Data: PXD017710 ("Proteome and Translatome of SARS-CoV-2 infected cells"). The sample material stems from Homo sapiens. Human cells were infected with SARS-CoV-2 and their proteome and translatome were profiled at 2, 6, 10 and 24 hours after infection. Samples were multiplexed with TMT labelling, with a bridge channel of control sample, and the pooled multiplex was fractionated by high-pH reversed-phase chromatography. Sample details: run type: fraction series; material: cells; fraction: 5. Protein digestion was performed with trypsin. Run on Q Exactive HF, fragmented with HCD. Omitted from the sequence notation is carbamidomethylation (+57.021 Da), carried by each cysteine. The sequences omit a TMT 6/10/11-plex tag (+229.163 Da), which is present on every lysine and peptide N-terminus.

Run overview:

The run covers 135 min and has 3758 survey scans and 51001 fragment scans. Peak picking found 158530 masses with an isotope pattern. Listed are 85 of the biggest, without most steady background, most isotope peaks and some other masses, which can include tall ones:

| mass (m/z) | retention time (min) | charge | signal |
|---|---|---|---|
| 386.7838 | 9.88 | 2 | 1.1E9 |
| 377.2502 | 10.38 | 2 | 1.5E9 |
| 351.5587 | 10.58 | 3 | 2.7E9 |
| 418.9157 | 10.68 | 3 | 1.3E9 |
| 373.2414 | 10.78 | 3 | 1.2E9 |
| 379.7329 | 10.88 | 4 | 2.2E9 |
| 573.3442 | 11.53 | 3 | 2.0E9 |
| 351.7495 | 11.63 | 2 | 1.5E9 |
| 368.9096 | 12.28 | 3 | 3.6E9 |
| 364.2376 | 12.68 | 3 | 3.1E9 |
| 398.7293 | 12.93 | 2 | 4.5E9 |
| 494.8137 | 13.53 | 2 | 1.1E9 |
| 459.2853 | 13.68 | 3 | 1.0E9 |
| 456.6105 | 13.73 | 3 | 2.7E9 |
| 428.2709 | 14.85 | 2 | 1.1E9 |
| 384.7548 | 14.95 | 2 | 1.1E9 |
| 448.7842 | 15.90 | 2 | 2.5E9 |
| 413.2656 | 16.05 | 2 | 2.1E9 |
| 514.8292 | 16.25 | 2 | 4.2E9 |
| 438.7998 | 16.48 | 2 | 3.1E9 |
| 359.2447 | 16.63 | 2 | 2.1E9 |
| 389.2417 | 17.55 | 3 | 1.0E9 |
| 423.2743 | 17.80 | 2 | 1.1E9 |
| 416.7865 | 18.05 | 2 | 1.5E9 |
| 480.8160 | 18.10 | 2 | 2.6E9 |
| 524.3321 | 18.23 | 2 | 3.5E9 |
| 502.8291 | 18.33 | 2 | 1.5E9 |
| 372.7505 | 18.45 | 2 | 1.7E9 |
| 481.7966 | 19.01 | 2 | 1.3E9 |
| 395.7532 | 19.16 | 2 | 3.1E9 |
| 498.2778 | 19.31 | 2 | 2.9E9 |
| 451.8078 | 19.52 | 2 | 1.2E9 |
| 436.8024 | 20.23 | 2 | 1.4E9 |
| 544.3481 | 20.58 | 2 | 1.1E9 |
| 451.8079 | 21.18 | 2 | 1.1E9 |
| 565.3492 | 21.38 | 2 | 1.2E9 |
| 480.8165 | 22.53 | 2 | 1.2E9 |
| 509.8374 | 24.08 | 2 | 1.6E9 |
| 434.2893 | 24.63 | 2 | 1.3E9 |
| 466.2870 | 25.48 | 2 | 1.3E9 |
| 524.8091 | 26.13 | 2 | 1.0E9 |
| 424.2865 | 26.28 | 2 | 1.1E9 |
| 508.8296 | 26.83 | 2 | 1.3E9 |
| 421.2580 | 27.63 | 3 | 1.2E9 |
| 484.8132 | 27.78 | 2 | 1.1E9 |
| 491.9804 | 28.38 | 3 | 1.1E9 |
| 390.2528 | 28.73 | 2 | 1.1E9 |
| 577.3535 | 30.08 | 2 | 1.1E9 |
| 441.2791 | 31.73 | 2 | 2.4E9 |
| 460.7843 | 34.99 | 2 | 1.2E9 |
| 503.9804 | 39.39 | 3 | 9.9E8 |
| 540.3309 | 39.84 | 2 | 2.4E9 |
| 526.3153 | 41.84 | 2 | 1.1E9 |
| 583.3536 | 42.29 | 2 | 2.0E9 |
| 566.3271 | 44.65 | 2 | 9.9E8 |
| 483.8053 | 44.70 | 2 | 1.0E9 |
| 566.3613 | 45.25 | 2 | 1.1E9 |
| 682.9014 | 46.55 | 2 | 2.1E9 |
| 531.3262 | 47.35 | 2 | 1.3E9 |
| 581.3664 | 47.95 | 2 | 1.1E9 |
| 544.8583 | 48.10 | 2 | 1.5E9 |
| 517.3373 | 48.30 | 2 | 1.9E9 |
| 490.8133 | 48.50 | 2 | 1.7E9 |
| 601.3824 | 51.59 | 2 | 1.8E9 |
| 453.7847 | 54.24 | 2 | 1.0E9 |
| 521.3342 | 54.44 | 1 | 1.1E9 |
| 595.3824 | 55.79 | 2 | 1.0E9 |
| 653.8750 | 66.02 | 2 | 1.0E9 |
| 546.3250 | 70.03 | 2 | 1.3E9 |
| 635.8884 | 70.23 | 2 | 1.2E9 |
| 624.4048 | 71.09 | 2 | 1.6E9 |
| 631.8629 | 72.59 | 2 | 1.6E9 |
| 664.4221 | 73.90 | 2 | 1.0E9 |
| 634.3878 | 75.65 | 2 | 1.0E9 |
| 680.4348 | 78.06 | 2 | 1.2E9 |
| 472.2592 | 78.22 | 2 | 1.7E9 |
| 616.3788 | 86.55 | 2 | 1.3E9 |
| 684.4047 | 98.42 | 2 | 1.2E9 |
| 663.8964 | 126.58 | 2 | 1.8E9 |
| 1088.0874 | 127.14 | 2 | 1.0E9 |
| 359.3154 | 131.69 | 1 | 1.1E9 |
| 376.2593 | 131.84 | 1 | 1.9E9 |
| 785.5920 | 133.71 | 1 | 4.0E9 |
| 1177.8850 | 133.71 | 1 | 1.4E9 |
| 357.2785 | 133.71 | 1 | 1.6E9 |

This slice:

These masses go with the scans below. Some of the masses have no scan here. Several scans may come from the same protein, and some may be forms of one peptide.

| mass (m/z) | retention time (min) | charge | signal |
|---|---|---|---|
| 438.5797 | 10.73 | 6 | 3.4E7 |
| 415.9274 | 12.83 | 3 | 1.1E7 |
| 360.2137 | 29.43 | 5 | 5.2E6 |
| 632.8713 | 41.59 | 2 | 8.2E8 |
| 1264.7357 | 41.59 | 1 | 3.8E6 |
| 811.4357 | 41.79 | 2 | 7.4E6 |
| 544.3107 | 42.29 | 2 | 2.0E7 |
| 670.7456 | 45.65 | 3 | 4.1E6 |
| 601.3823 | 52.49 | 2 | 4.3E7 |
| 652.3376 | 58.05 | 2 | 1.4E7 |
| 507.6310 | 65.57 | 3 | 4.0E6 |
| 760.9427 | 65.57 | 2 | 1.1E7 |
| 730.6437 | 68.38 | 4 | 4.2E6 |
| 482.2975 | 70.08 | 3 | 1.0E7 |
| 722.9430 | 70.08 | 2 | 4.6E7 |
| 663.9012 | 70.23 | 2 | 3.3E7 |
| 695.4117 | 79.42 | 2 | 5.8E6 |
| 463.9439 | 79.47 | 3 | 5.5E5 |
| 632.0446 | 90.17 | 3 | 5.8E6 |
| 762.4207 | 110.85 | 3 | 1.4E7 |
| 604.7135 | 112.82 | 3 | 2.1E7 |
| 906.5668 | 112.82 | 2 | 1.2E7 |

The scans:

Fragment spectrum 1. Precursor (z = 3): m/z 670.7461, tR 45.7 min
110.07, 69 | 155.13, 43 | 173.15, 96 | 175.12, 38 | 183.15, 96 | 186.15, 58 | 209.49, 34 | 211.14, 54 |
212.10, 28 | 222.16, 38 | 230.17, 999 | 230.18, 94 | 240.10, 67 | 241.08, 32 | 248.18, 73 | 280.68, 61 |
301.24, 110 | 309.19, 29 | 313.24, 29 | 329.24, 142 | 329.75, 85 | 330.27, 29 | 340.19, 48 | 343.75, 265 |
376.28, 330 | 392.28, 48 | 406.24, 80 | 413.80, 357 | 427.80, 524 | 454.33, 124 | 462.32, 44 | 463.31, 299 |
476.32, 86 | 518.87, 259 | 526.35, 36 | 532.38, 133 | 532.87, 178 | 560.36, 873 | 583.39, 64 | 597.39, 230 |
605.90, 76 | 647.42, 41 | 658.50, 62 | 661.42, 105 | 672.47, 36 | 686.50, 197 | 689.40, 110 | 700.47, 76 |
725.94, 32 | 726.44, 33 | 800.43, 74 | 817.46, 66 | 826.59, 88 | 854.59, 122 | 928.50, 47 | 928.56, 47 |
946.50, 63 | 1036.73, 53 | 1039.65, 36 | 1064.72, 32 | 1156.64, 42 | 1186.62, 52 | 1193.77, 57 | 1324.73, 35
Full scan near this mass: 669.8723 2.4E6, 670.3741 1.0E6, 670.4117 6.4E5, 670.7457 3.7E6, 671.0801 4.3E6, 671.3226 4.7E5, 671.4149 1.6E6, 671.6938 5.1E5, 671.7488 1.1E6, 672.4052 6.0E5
Sequences that fit:
* VKPAPIEQEPSK	confident
From: Serine--tRNA ligase, cytoplasmic (SARS1, P49591)
Explained peaks: 183.15 (internal PI-CO) | 211.14 (internal PI) | 230.17 (tag ion) | 280.68 (y3²⁺) | 301.24 (a1) | 329.24 (b1) | 340.19 (internal PIE) | 343.75 (b2²⁺) | 376.28 (y1) | 392.28 (b3²⁺) | 427.80 (b4²⁺) | 463.31 (y2) | 476.32 (b5²⁺) | 526.35 (internal KPA) | 532.87 (b6²⁺) | 560.36 (y3) | 597.39 (b7²⁺) | 658.50 (a2) | 661.42 (b8²⁺) | 686.50 (b2) | 689.40 (y4) | 725.94 (b9²⁺) | 726.44 (b9²⁺ 13C) | 800.43 (y5-NH3) | 817.46 (y5) | 826.59 (a4) | 854.59 (b4) | 928.50 (y6-H2O) | 946.50 (y6) | 1036.73 (a6) | 1064.72 (b6) | 1156.64 (y8) | 1193.77 (b7) | 1324.73 (y10)

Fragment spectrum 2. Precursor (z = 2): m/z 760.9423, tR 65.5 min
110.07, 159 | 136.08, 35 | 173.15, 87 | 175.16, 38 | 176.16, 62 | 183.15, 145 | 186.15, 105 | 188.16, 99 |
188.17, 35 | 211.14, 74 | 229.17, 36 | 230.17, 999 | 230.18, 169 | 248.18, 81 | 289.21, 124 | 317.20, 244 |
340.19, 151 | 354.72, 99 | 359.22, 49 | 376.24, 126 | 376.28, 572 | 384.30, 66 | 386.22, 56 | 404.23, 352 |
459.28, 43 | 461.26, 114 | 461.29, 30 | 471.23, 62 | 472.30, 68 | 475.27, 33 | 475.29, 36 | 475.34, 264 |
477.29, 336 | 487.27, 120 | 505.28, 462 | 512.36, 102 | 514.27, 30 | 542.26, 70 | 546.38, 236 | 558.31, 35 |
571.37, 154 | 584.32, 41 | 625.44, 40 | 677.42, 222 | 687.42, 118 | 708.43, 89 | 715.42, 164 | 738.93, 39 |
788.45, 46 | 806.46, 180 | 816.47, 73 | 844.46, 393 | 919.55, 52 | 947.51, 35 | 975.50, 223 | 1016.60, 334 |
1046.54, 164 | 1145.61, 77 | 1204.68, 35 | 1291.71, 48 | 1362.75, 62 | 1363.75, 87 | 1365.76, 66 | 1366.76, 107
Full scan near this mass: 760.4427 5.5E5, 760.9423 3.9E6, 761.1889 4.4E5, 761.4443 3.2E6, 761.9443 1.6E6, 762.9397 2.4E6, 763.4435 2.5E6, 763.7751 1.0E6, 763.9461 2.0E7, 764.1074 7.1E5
Sequences that fit:
* SSTPIEMAVK	confident
From: CTP synthase 2 (CTPS2, Q9NRF8)
Explained peaks: 183.15 (internal PI-CO) | 211.14 (internal PI) | 230.17 (tag ion) | 289.21 (a1) | 317.20 (b1) | 340.19 (internal PIE) | 376.24 (a2) | 376.28 (y1) | 386.22 (b2-H2O) | 404.23 (b2) | 471.23 (internal PIEM) | 475.34 (y2) | 477.29 (a3) | 487.27 (b3-H2O) | 505.28 (b3) | 542.26 (internal PIEMA) | 546.38 (y3) | 584.32 (b4-H2O) | 677.42 (y4) | 687.42 (a5) | 715.42 (b5) | 788.45 (y5-H2O) | 806.46 (y5) | 816.47 (a6) | 844.46 (b6) | 919.55 (y6) | 947.51 (a7) | 975.50 (b7) | 1016.60 (y7) | 1046.54 (b8) | 1145.61 (b9) | 1204.68 (y9)

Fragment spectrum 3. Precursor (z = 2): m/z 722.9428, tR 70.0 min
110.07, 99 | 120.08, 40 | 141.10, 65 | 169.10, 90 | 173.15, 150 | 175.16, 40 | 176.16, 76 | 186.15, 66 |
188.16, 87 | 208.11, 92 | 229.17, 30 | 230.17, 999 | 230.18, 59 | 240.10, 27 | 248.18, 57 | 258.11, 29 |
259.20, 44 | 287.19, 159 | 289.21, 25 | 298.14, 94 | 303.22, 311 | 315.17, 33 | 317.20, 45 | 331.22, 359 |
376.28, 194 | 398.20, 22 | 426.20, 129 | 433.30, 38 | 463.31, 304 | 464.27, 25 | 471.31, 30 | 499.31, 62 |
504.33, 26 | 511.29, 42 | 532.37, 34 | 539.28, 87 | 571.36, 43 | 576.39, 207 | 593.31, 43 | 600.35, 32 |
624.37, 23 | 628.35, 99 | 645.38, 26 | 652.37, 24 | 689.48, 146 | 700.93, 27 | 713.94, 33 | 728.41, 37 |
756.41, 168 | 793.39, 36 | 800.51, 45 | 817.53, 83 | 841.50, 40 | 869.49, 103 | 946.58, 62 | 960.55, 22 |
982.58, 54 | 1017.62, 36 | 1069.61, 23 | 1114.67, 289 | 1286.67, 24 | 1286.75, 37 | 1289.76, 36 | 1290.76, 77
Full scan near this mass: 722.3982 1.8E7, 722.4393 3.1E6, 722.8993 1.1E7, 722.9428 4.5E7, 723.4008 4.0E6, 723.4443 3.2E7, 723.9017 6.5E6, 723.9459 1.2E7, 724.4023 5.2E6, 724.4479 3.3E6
Sequences that fit:
* TPAEQLLSK	confident
From: Pre-mRNA-processing factor 40 homolog A (PRPF40A, O75400)
Explained peaks: 141.10 (internal PA-CO) | 169.10 (internal PA) | 230.17 (tag ion) | 240.10 (internal EQ-H2O) | 258.11 (internal EQ) | 298.14 (internal PAE) | 303.22 (a1) | 331.22 (b1) | 376.28 (y1) | 426.20 (internal PAEQ) | 463.31 (y2) | 471.31 (a3) | 499.31 (b3) | 539.28 (internal PAEQL) | 576.39 (y3) | 600.35 (a4) | 628.35 (b4) | 652.37 (internal PAEQLL) | 689.48 (y4) | 713.94 (parent-H2O²⁺) | 728.41 (a5) | 756.41 (b5) | 800.51 (y5-NH3) | 817.53 (y5) | 841.50 (a6) | 869.49 (b6) | 946.58 (y6) | 982.58 (b7) | 1017.62 (y7) | 1069.61 (b8) | 1114.67 (y8)

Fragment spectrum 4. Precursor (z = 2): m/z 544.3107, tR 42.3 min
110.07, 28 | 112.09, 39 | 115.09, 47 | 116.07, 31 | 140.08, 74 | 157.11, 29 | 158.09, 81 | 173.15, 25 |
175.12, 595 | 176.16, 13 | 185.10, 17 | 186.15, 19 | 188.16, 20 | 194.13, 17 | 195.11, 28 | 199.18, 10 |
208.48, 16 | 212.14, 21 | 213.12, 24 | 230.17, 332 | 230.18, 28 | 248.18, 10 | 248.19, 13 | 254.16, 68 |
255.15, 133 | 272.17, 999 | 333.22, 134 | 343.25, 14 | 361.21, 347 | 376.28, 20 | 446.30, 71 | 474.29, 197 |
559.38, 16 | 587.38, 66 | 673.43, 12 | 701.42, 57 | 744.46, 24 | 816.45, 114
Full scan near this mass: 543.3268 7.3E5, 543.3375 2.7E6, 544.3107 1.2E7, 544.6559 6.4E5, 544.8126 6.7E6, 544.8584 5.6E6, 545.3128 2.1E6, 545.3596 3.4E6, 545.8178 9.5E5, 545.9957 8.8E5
Sequences that fit:
* MIINDPR	confident
From: Pre-mRNA-processing factor 40 homolog A (PRPF40A, O75400)
Explained peaks: 112.09 (imm(R-NH3)) | 157.11 (y1-H2O) | 158.09 (y1-NH3) | 175.12 (y1) | 230.17 (tag ion) | 254.16 (y2-H2O) | 255.15 (y2-NH3) | 272.17 (y2) | 333.22 (a1) | 361.21 (b1) | 446.30 (a2) | 474.29 (b2) | 559.38 (a3) | 587.38 (b3) | 673.43 (a4) | 701.42 (b4) | 816.45 (b5)

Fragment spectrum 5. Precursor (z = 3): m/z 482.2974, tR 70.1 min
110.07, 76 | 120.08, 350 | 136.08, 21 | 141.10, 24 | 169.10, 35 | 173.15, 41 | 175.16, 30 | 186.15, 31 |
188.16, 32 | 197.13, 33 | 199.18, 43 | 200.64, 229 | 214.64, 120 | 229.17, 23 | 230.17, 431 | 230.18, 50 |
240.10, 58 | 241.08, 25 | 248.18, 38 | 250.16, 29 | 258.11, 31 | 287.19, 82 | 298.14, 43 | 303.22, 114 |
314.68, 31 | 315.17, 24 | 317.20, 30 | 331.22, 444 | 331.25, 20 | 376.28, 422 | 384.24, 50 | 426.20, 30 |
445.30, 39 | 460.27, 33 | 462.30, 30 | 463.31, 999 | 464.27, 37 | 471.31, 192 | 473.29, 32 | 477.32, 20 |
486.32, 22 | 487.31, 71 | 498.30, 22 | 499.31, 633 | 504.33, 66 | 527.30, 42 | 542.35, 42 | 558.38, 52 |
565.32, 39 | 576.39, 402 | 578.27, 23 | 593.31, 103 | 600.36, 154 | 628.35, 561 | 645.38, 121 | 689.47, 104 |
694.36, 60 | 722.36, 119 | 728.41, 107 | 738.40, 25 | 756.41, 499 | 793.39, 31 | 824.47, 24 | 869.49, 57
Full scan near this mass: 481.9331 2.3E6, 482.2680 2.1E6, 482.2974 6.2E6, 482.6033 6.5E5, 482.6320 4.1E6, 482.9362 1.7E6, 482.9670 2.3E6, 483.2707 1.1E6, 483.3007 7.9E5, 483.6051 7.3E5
Same neutral mass as scan 3, at another charge and at about the same time. Shared peaks include scan 3's b3, b4, b5, b6, y1, y2, y3 and y4.
Sequences that fit:
* TPAEQLLSK	confident
From: Pre-mRNA-processing factor 40 homolog A (PRPF40A, O75400)
Explained peaks: 141.10 (internal PA-CO) | 169.10 (internal PA) | 230.17 (tag ion) | 240.10 (internal EQ-H2O) | 258.11 (internal EQ) | 298.14 (internal PAE) | 303.22 (a1) | 331.22 (b1) | 376.28 (y1) | 426.20 (internal PAEQ) | 445.30 (y2-H2O) | 463.31 (y2) | 471.31 (a3) | 499.31 (b3) | 558.38 (y3-H2O) | 576.39 (y3) | 600.36 (a4) | 628.35 (b4) | 689.47 (y4) | 728.41 (a5) | 738.40 (b5-H2O) | 756.41 (b5) | 869.49 (b6)

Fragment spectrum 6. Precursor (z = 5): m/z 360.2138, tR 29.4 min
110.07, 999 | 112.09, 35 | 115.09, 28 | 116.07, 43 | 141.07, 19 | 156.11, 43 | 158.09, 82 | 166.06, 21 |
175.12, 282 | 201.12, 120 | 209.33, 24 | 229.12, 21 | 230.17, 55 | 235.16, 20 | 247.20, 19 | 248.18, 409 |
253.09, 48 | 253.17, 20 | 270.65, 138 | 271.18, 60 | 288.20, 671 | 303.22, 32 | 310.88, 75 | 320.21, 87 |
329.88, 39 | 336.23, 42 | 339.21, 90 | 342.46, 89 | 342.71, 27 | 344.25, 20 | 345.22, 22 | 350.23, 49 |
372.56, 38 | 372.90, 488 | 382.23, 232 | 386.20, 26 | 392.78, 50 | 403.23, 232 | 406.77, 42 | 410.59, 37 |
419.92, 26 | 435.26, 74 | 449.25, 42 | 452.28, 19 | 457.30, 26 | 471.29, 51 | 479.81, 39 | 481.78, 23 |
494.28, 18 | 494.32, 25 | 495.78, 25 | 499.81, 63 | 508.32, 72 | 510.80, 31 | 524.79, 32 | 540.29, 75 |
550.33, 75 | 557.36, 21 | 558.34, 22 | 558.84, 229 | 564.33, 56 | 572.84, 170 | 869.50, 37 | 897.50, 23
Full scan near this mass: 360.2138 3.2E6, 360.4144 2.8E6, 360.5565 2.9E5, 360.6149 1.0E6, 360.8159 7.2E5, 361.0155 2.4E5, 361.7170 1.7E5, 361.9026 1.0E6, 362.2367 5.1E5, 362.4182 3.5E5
Sequences that fit:
* SGNLDKALHDLR	unlikely
* SGNLDKALDHLR	unlikely
The peaks leave doubt about the order of one residue pair.
Explained peaks (top candidate): 110.07 (imm(H)) | 112.09 (imm(R-NH3)) | 158.09 (y1-NH3) | 175.12 (y1) | 201.12 (internal LD-CO) | 229.12 (internal LD) | 230.17 (tag ion) | 253.09 (internal HD) | 270.65 (y4²⁺) | 271.18 (y2-NH3) | 288.20 (y2) | 386.20 (y3-NH3) | 403.23 (y3) | 540.29 (y4) | 564.33 (b7-NH3²⁺) | 572.84 (b7²⁺)

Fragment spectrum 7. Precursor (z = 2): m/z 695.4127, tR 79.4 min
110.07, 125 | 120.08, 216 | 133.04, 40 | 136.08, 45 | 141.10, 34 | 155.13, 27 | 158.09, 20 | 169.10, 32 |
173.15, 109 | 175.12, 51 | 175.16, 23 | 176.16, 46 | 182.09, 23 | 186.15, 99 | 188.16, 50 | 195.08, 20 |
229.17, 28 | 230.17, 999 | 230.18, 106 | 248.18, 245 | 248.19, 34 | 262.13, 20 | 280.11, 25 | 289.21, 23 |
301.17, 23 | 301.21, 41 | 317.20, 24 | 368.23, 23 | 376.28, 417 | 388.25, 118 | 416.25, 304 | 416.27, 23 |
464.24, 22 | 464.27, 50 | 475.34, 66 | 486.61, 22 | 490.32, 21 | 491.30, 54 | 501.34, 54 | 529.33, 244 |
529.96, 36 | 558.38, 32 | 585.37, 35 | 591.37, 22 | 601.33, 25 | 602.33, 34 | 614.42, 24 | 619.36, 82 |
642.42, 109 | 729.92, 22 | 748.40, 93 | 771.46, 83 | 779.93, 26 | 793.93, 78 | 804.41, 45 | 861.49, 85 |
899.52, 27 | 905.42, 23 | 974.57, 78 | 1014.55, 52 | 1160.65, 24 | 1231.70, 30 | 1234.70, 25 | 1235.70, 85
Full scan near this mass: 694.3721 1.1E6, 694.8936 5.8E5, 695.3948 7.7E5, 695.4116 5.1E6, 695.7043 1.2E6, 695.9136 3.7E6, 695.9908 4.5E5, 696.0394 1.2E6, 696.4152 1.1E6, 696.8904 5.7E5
Sequences that fit:
* WLIEQDK	confident
From: Pumilio homolog 3 (PUM3, Q15397)
Explained peaks: 230.17 (tag ion) | 376.28 (y1) | 388.25 (a1) | 416.25 (b1) | 491.30 (y2) | 501.34 (a2) | 529.33 (b2) | 602.33 (y3-NH3) | 614.42 (a3) | 619.36 (y3) | 642.42 (b3) | 748.40 (y4) | 771.46 (b4) | 861.49 (y5) | 899.52 (b5) | 974.57 (y6) | 1014.55 (b6)

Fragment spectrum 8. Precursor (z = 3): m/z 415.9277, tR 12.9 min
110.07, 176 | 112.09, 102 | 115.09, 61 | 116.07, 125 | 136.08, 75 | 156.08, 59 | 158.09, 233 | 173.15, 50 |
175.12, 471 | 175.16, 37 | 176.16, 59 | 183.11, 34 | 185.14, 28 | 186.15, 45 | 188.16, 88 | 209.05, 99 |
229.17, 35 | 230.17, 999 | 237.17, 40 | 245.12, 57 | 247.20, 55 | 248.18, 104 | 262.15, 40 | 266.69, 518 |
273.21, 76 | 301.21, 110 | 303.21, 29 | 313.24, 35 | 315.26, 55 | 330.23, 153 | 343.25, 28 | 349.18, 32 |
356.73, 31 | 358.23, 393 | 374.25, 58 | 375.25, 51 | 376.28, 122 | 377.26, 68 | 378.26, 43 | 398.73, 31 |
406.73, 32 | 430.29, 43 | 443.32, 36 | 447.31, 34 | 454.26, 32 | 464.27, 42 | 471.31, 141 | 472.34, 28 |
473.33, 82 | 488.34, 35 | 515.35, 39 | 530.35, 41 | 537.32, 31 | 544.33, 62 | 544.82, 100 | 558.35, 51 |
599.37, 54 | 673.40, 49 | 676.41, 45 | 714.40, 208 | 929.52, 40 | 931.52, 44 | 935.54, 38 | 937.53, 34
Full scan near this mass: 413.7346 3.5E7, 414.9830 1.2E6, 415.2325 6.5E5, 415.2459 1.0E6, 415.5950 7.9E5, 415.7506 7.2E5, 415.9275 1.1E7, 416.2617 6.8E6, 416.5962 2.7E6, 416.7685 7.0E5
Sequences that fit:
* AGLQDRK	confident
From: Neurabin-2 (PPP1R9B, Q96SB3)
Explained peaks: 112.09 (imm(R-NH3)) | 230.17 (tag ion) | 266.69 (y2²⁺) | 273.21 (a1) | 301.21 (b1) | 330.23 (a2) | 358.23 (b2) | 376.28 (y1) | 443.32 (a3) | 471.31 (b3) | 515.35 (y2-NH3) | 599.37 (b4) | 714.40 (b5)

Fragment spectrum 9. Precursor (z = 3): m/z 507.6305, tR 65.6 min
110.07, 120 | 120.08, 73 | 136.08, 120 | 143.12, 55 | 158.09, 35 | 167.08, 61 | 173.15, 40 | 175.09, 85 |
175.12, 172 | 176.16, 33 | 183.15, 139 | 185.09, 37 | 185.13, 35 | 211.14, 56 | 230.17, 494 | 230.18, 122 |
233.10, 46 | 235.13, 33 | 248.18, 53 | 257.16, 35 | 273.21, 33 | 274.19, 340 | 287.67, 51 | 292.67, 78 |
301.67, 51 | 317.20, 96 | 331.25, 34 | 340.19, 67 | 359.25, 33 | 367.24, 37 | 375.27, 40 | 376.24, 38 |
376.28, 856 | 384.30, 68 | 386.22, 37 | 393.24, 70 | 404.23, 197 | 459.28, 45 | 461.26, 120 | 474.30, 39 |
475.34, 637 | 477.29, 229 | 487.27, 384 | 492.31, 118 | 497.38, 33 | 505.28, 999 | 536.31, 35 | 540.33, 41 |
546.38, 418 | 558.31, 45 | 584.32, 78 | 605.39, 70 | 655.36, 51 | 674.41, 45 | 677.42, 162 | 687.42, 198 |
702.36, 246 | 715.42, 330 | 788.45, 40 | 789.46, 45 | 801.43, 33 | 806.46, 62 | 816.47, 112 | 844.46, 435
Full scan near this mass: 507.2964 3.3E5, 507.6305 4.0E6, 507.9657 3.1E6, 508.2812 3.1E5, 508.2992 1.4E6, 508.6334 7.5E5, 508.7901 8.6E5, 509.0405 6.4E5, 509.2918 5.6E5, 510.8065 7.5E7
Same neutral mass as scan 2, at another charge and at about the same time. Recurring here: scan 2's b3, b5, b6, y1, y2, y3, y4 and y5.
Sequences that fit:
* SSTPIEMAVK	confident
From: CTP synthase 2 (CTPS2, Q9NRF8)
Explained peaks: 183.15 (internal PI-CO) | 211.14 (internal PI) | 230.17 (tag ion) | 317.20 (b1) | 340.19 (internal PIE) | 359.25 (y1-NH3) | 376.24 (a2) | 376.28 (y1) | 386.22 (b2-H2O) | 404.23 (b2) | 475.34 (y2) | 477.29 (a3) | 487.27 (b3-H2O) | 505.28 (b3) | 546.38 (y3) | 584.32 (b4-H2O) | 677.42 (y4) | 687.42 (a5) | 715.42 (b5) | 788.45 (y5-H2O) | 806.46 (y5) | 816.47 (a6) | 844.46 (b6)

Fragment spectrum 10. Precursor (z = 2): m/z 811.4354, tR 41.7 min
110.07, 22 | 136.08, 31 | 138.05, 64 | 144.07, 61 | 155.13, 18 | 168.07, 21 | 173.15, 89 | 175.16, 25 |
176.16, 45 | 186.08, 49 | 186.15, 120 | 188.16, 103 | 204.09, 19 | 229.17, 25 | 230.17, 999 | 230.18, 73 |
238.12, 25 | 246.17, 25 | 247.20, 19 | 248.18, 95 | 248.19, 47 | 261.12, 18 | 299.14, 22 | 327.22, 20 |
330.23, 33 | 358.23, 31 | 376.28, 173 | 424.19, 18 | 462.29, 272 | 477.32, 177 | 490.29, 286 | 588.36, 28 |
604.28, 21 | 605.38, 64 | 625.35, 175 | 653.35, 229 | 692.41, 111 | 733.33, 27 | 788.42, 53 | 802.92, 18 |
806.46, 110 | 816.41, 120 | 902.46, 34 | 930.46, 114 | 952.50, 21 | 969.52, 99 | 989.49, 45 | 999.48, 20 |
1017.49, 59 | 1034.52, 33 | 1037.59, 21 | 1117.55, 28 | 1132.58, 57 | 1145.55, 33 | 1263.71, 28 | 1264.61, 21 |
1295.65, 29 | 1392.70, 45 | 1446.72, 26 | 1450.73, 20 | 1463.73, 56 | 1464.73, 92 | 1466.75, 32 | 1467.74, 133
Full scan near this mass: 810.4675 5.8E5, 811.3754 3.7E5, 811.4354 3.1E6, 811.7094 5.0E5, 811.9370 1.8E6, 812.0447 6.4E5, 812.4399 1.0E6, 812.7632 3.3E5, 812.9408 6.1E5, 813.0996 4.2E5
Sequences that fit:
* PYYYNSQTK	confident
From: Pre-mRNA-processing factor 40 homolog A (PRPF40A, O75400)
Explained peaks: 136.08 (imm(Y)) | 230.17 (tag ion) | 327.22 (b1) | 376.28 (y1) | 462.29 (a2) | 477.32 (y2) | 490.29 (b2) | 588.36 (y3-NH3) | 605.38 (y3) | 625.35 (a3) | 653.35 (b3) | 692.41 (y4) | 788.42 (a4) | 802.92 (parent-NH3²⁺) | 806.46 (y5) | 816.41 (b4) | 902.46 (a5) | 930.46 (b5) | 952.50 (y6-NH3) | 969.52 (y6) | 989.49 (a6) | 999.48 (b6-H2O) | 1017.49 (b6) | 1117.55 (a7) | 1132.58 (y7) | 1145.55 (b7) | 1295.65 (y8)

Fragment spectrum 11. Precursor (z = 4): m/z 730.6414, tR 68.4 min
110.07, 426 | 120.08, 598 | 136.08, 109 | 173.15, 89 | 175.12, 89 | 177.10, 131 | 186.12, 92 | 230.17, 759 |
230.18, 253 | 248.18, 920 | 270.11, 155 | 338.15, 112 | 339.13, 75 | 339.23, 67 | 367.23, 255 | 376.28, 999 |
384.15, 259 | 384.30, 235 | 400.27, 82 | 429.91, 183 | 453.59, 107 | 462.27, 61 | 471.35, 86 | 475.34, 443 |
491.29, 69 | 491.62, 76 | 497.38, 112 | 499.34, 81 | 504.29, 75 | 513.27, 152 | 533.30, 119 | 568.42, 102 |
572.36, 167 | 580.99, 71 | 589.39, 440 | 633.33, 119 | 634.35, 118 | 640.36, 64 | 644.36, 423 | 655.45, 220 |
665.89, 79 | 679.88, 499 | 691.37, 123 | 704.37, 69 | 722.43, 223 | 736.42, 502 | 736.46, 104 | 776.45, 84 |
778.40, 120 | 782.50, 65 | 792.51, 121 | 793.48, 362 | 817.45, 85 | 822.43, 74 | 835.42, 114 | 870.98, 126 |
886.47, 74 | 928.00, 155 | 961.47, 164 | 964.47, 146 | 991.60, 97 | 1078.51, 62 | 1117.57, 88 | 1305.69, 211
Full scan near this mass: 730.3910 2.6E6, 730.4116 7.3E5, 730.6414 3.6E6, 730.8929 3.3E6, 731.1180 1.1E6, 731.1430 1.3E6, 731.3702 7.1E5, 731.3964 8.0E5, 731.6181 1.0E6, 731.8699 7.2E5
Sequences that fit: not identified

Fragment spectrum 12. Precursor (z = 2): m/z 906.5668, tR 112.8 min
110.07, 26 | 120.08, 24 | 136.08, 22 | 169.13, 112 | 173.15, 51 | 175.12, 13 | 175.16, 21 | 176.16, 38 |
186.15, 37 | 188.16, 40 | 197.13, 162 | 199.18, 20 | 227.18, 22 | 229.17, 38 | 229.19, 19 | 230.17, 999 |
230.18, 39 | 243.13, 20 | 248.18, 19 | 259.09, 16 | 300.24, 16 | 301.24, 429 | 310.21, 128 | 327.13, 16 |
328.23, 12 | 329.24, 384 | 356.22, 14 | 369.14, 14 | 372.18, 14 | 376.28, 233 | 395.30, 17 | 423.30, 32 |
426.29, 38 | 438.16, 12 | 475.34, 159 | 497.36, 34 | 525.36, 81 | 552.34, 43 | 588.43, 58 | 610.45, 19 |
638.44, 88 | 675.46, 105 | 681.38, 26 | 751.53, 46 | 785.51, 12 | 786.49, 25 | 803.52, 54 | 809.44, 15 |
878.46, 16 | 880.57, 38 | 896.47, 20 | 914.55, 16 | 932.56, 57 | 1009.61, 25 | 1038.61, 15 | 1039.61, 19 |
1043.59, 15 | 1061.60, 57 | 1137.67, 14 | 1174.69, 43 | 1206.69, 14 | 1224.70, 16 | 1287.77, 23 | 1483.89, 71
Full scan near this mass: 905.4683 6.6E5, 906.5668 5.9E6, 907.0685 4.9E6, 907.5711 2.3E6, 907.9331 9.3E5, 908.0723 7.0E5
Sequences that fit:
* VPVLLEEQSIVK	confident
From: CTP synthase 2 (CTPS2, Q9NRF8)
Explained peaks: 169.13 (internal PV-CO) | 197.13 (internal PV) | 199.18 (internal LL-CO) | 227.18 (internal LL) | 230.17 (tag ion) | 243.13 (internal LE) | 259.09 (internal EE) | 301.24 (a1) | 310.21 (internal PVL) | 329.24 (b1) | 356.22 (internal LLE) | 372.18 (internal LEE) | 376.28 (y1) | 423.30 (internal PVLL) | 426.29 (b2) | 475.34 (y2) | 497.36 (a3) | 525.36 (b3) | 552.34 (internal PVLLE) | 588.43 (y3) | 610.45 (a4) | 638.44 (b4) | 675.46 (y4) | 681.38 (internal PVLLEE) | 751.53 (b5) | 785.51 (y5-H2O) | 786.49 (y5-NH3) | 803.52 (y5) | 880.57 (b6) | 914.55 (y6-H2O) | 932.56 (y6) | 1009.61 (b7) | 1043.59 (y7-H2O) | 1061.60 (y7) | 1137.67 (b8) | 1174.69 (y8) | 1206.69 (b9-H2O) | 1224.70 (b9) | 1287.77 (y9) | 1483.89 (y11)

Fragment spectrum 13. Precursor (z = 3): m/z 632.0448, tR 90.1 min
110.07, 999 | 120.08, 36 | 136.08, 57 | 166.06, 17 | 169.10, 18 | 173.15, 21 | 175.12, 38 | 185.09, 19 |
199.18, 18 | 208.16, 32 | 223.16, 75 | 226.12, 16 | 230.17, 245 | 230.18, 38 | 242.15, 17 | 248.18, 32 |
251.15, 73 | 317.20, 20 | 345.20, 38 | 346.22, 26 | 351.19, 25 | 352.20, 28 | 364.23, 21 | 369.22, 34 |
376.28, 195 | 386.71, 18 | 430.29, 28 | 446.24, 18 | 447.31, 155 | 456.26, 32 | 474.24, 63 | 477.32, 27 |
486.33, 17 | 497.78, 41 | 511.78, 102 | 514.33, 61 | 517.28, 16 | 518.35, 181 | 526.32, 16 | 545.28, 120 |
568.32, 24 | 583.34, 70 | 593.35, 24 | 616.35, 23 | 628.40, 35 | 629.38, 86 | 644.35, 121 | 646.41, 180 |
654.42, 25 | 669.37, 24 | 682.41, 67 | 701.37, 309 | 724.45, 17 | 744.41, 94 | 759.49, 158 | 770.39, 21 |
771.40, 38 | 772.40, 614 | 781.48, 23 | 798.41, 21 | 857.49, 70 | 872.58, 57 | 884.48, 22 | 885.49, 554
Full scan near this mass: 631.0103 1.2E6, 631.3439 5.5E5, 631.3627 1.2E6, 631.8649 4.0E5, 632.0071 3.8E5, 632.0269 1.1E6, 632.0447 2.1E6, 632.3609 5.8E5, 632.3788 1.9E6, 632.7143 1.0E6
Sequences that fit:
* DEAVGALHLIQAAK	confident
From: Bifunctional UDP-N-acetylglucosamine 2-epimerase/N-acetylmannosamine kinase (GNE, Q9Y223)
Explained peaks: 110.07 (imm(H)) | 223.16 (internal LH-CO) | 230.17 (tag ion) | 242.15 (internal IQ) | 251.15 (internal LH) | 317.20 (a1) | 345.20 (b1) | 364.23 (internal LHL) | 376.28 (y1) | 430.29 (y2-NH3) | 446.24 (a2) | 447.31 (y2) | 474.24 (b2) | 511.78 (b8²⁺) | 517.28 (a3) | 518.35 (y3) | 545.28 (b3) | 568.32 (b9²⁺) | 616.35 (a4) | 628.40 (y4-H2O) | 629.38 (y4-NH3) | 644.35 (b4) | 646.41 (y4) | 701.37 (b5) | 744.41 (a6) | 759.49 (y5) | 772.40 (b6) | 857.49 (a7) | 872.58 (y6) | 885.49 (b7)

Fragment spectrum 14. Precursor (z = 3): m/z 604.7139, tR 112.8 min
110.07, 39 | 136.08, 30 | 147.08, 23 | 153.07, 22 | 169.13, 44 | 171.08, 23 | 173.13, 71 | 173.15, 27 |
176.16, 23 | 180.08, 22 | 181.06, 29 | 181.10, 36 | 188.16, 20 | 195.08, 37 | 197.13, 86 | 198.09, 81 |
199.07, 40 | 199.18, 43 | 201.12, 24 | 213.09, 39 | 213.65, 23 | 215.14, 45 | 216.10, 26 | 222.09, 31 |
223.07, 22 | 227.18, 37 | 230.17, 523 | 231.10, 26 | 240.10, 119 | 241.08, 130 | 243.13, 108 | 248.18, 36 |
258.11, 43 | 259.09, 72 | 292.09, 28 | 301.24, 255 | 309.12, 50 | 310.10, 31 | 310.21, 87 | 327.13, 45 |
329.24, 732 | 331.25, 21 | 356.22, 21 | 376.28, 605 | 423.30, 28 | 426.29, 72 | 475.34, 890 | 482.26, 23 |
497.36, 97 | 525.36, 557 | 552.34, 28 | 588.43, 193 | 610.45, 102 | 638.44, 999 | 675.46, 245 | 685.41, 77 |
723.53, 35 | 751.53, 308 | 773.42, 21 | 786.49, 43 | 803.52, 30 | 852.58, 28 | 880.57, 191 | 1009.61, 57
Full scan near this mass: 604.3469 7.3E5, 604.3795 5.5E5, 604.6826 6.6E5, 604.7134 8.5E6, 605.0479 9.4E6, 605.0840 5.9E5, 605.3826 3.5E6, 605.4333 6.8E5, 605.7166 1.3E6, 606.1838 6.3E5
Same neutral mass as scan 12, in a different charge state and at about the same time. Shared peaks include that scan's b5, b6, b7, y1, y2, y3, y4 and y5.
Sequences that fit:
* VPVLLEEQSIVK	confident
From: CTP synthase 2 (CTPS2, Q9NRF8)
Explained peaks: 169.13 (internal PV-CO) | 173.13 (internal SI-CO) | 197.13 (internal PV) | 198.09 (internal QS-H2O) | 199.18 (internal LL-CO) | 201.12 (internal SI) | 215.14 (internal LE-CO) | 216.10 (internal QS) | 227.18 (internal LL) | 230.17 (tag ion) | 231.10 (internal EE-CO) | 240.10 (internal EQ-H2O) | 241.08 (internal EE-H2O) | 243.13 (internal LE) | 258.11 (internal EQ) | 259.09 (internal EE) | 301.24 (a1) | 310.21 (internal PVL) | 329.24 (b1) | 356.22 (internal LLE) | 376.28 (y1) | 423.30 (internal PVLL) | 426.29 (b2) | 475.34 (y2) | 497.36 (a3) | 525.36 (b3) | 552.34 (internal PVLLE) | 588.43 (y3) | 610.45 (a4) | 638.44 (b4) | 675.46 (y4) | 685.41 (y10-NH3²⁺) | 723.53 (a5) | 751.53 (b5) | 786.49 (y5-NH3) | 803.52 (y5) | 852.58 (a6) | 880.57 (b6) | 1009.61 (b7)

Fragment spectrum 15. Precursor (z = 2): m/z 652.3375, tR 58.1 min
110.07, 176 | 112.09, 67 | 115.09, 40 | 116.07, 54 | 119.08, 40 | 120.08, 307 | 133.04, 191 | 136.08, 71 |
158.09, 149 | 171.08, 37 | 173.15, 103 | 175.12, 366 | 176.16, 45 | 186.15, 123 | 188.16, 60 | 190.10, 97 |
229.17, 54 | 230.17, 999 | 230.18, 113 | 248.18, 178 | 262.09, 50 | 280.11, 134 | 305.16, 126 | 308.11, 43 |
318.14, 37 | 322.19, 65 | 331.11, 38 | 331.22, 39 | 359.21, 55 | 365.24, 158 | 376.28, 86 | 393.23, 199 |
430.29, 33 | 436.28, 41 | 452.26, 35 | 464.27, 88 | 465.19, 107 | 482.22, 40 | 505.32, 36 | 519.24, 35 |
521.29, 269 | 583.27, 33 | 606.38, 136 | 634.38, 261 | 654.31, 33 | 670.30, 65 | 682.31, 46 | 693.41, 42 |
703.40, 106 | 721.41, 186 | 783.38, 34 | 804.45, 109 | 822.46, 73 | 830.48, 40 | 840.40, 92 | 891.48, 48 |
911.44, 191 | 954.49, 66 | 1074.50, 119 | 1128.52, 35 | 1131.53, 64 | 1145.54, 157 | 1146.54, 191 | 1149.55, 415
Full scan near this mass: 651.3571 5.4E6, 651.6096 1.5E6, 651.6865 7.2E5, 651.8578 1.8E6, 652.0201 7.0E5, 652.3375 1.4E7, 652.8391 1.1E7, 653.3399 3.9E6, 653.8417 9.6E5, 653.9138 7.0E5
Sequences that fit:
* YAGLSTCFR	confident
From: Serine--tRNA ligase, cytoplasmic (SARS1, P49591)
Explained peaks: 112.09 (imm(R-NH3)) | 120.08 (imm(F)) | 133.04 (imm(C(cam))) | 136.08 (imm(Y)) | 158.09 (y1-NH3) | 175.12 (y1) | 230.17 (tag ion) | 262.09 (internal TC) | 280.11 (internal CF-CO) | 305.16 (y2-NH3) | 308.11 (internal CF) | 322.19 (y2) | 365.24 (a1) | 393.23 (b1) | 436.28 (a2) | 464.27 (b2) | 465.19 (y3-NH3) | 482.22 (y3) | 521.29 (b3) | 583.27 (y4) | 606.38 (a4) | 634.38 (b4) | 670.30 (y5) | 693.41 (a5) | 703.40 (b5-H2O) | 721.41 (b5) | 783.38 (y6) | 804.45 (b6-H2O) | 822.46 (b6) | 840.40 (y7) | 911.44 (y8)

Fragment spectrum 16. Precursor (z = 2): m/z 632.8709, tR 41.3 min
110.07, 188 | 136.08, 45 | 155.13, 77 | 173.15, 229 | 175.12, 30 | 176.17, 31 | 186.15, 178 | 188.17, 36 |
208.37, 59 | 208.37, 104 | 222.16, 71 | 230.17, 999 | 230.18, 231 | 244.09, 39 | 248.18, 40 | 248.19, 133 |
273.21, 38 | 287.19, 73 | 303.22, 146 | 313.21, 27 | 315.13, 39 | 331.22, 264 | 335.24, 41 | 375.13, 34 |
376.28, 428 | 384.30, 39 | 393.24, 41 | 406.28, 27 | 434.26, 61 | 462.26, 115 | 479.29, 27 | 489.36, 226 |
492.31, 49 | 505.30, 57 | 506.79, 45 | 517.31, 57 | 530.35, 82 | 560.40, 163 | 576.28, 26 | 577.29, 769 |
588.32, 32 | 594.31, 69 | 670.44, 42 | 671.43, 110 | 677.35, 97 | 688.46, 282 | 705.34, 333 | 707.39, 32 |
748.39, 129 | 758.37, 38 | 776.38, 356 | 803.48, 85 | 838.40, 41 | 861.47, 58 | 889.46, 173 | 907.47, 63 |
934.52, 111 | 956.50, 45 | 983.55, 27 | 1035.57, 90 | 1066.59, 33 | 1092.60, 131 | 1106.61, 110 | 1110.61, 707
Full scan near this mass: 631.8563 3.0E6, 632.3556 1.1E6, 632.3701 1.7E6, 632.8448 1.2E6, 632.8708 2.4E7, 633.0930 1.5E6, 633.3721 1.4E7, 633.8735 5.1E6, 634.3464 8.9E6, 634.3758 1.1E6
Sequences that fit:
* TMDQALK	confident
From: Isoform 2 of Tropomyosin beta chain (TPM2, P07951-2) (or a close relative)
Explained peaks: 230.17 (tag ion) | 244.09 (internal DQ) | 303.22 (a1) | 315.13 (internal DQA) | 331.22 (b1) | 375.13 (internal MDQ) | 376.28 (y1) | 393.24 (y5-H2O²⁺) | 434.26 (a2) | 462.26 (b2) | 489.36 (y2) | 560.40 (y3) | 577.29 (b3) | 670.44 (y4-H2O) | 671.43 (y4-NH3) | 677.35 (a4) | 688.46 (y4) | 705.34 (b4) | 748.39 (a5) | 758.37 (b5-H2O) | 776.38 (b5) | 803.48 (y5) | 861.47 (a6) | 889.46 (b6) | 934.52 (y6)

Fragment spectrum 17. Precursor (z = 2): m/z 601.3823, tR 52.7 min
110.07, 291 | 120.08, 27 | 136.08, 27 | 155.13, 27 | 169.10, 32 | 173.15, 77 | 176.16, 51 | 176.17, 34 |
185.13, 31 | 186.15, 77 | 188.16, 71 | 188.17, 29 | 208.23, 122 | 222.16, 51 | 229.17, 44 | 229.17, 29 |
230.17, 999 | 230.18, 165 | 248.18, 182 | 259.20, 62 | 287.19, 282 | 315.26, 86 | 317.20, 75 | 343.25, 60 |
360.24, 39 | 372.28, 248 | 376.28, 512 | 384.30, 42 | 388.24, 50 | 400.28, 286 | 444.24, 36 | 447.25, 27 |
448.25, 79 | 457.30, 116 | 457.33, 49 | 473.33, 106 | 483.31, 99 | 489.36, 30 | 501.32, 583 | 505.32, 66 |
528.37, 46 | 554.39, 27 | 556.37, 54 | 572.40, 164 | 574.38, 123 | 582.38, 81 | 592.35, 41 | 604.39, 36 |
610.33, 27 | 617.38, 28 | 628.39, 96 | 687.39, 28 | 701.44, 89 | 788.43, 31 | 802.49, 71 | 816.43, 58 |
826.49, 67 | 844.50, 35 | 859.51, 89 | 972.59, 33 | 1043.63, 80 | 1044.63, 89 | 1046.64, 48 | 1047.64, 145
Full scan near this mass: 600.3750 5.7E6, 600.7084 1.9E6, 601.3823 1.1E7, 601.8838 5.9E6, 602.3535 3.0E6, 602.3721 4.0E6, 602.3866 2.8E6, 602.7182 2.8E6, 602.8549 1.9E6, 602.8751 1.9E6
Sequences that fit:
* GITVPEK	unlikely
From: Serine--tRNA ligase, cytoplasmic (SARS1, P49591), if the peptide is right
Explained peaks: 230.17 (tag ion) | 259.20 (a1) | 287.19 (b1) | 372.28 (a2) | 376.28 (y1) | 400.28 (b2) | 473.33 (a3) | 483.31 (b3-H2O) | 501.32 (b3) | 505.32 (y2) | 582.38 (b4-H2O) | 701.44 (y4) | 802.49 (y5) | 826.49 (b6)

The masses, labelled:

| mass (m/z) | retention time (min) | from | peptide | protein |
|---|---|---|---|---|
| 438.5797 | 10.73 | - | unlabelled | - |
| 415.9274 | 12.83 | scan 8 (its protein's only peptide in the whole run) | AGLQDRK | PPP1R9B (rests on one peptide) |
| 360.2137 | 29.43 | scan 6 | SGNLDKALHDLR (only a guess) | - |
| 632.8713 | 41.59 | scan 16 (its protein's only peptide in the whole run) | TMDQALK | TPM2 (or a close relative) (rests on one peptide) |
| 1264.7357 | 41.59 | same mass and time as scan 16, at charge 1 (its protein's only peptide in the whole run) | TMDQALK | TPM2 (or a close relative) (rests on one peptide) |
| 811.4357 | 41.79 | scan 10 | PYYYNSQTK | PRPF40A |
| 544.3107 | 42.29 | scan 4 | MIINDPR | PRPF40A |
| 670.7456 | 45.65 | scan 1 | VKPAPIEQEPSK | SARS1 |
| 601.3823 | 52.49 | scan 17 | GITVPEK (only a guess) | SARS1, if the peptide is right |
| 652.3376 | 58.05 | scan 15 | YAGLSTCFR | SARS1 |
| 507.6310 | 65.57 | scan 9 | SSTPIEMAVK | CTPS2 |
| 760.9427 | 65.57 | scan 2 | SSTPIEMAVK | CTPS2 |
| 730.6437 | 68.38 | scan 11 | unlabelled | - |
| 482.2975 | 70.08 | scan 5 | TPAEQLLSK | PRPF40A |
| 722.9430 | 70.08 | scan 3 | TPAEQLLSK | PRPF40A |
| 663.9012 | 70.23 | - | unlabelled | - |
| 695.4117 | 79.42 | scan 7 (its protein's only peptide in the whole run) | WLIEQDK | PUM3 (rests on one peptide) |
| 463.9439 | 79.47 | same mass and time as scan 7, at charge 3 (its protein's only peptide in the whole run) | WLIEQDK | PUM3 (rests on one peptide) |
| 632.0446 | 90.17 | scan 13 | DEAVGALHLIQAAK | GNE |
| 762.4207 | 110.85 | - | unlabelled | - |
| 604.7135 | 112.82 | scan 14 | VPVLLEEQSIVK | CTPS2 |
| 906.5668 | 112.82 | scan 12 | VPVLLEEQSIVK | CTPS2 |

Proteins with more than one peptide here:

- Scans 1 and 15: 2 peptides of Serine--tRNA ligase, cytoplasmic (SARS1, P49591). These scans cover residues 294-302 and 471-482 of its 514 residues. Scan 17 may belong here too.
- Scans 2, 9, 12 and 14: 2 peptides of CTP synthase 2 (CTPS2, Q9NRF8). These scans cover residues 218-227 and 253-264 of its 586 residues.
- Scans 3, 4, 5 and 10: 3 peptides of Pre-mRNA-processing factor 40 homolog A (PRPF40A, O75400). These scans cover residues 176-184, 197-205 and 421-427 of its 957 residues.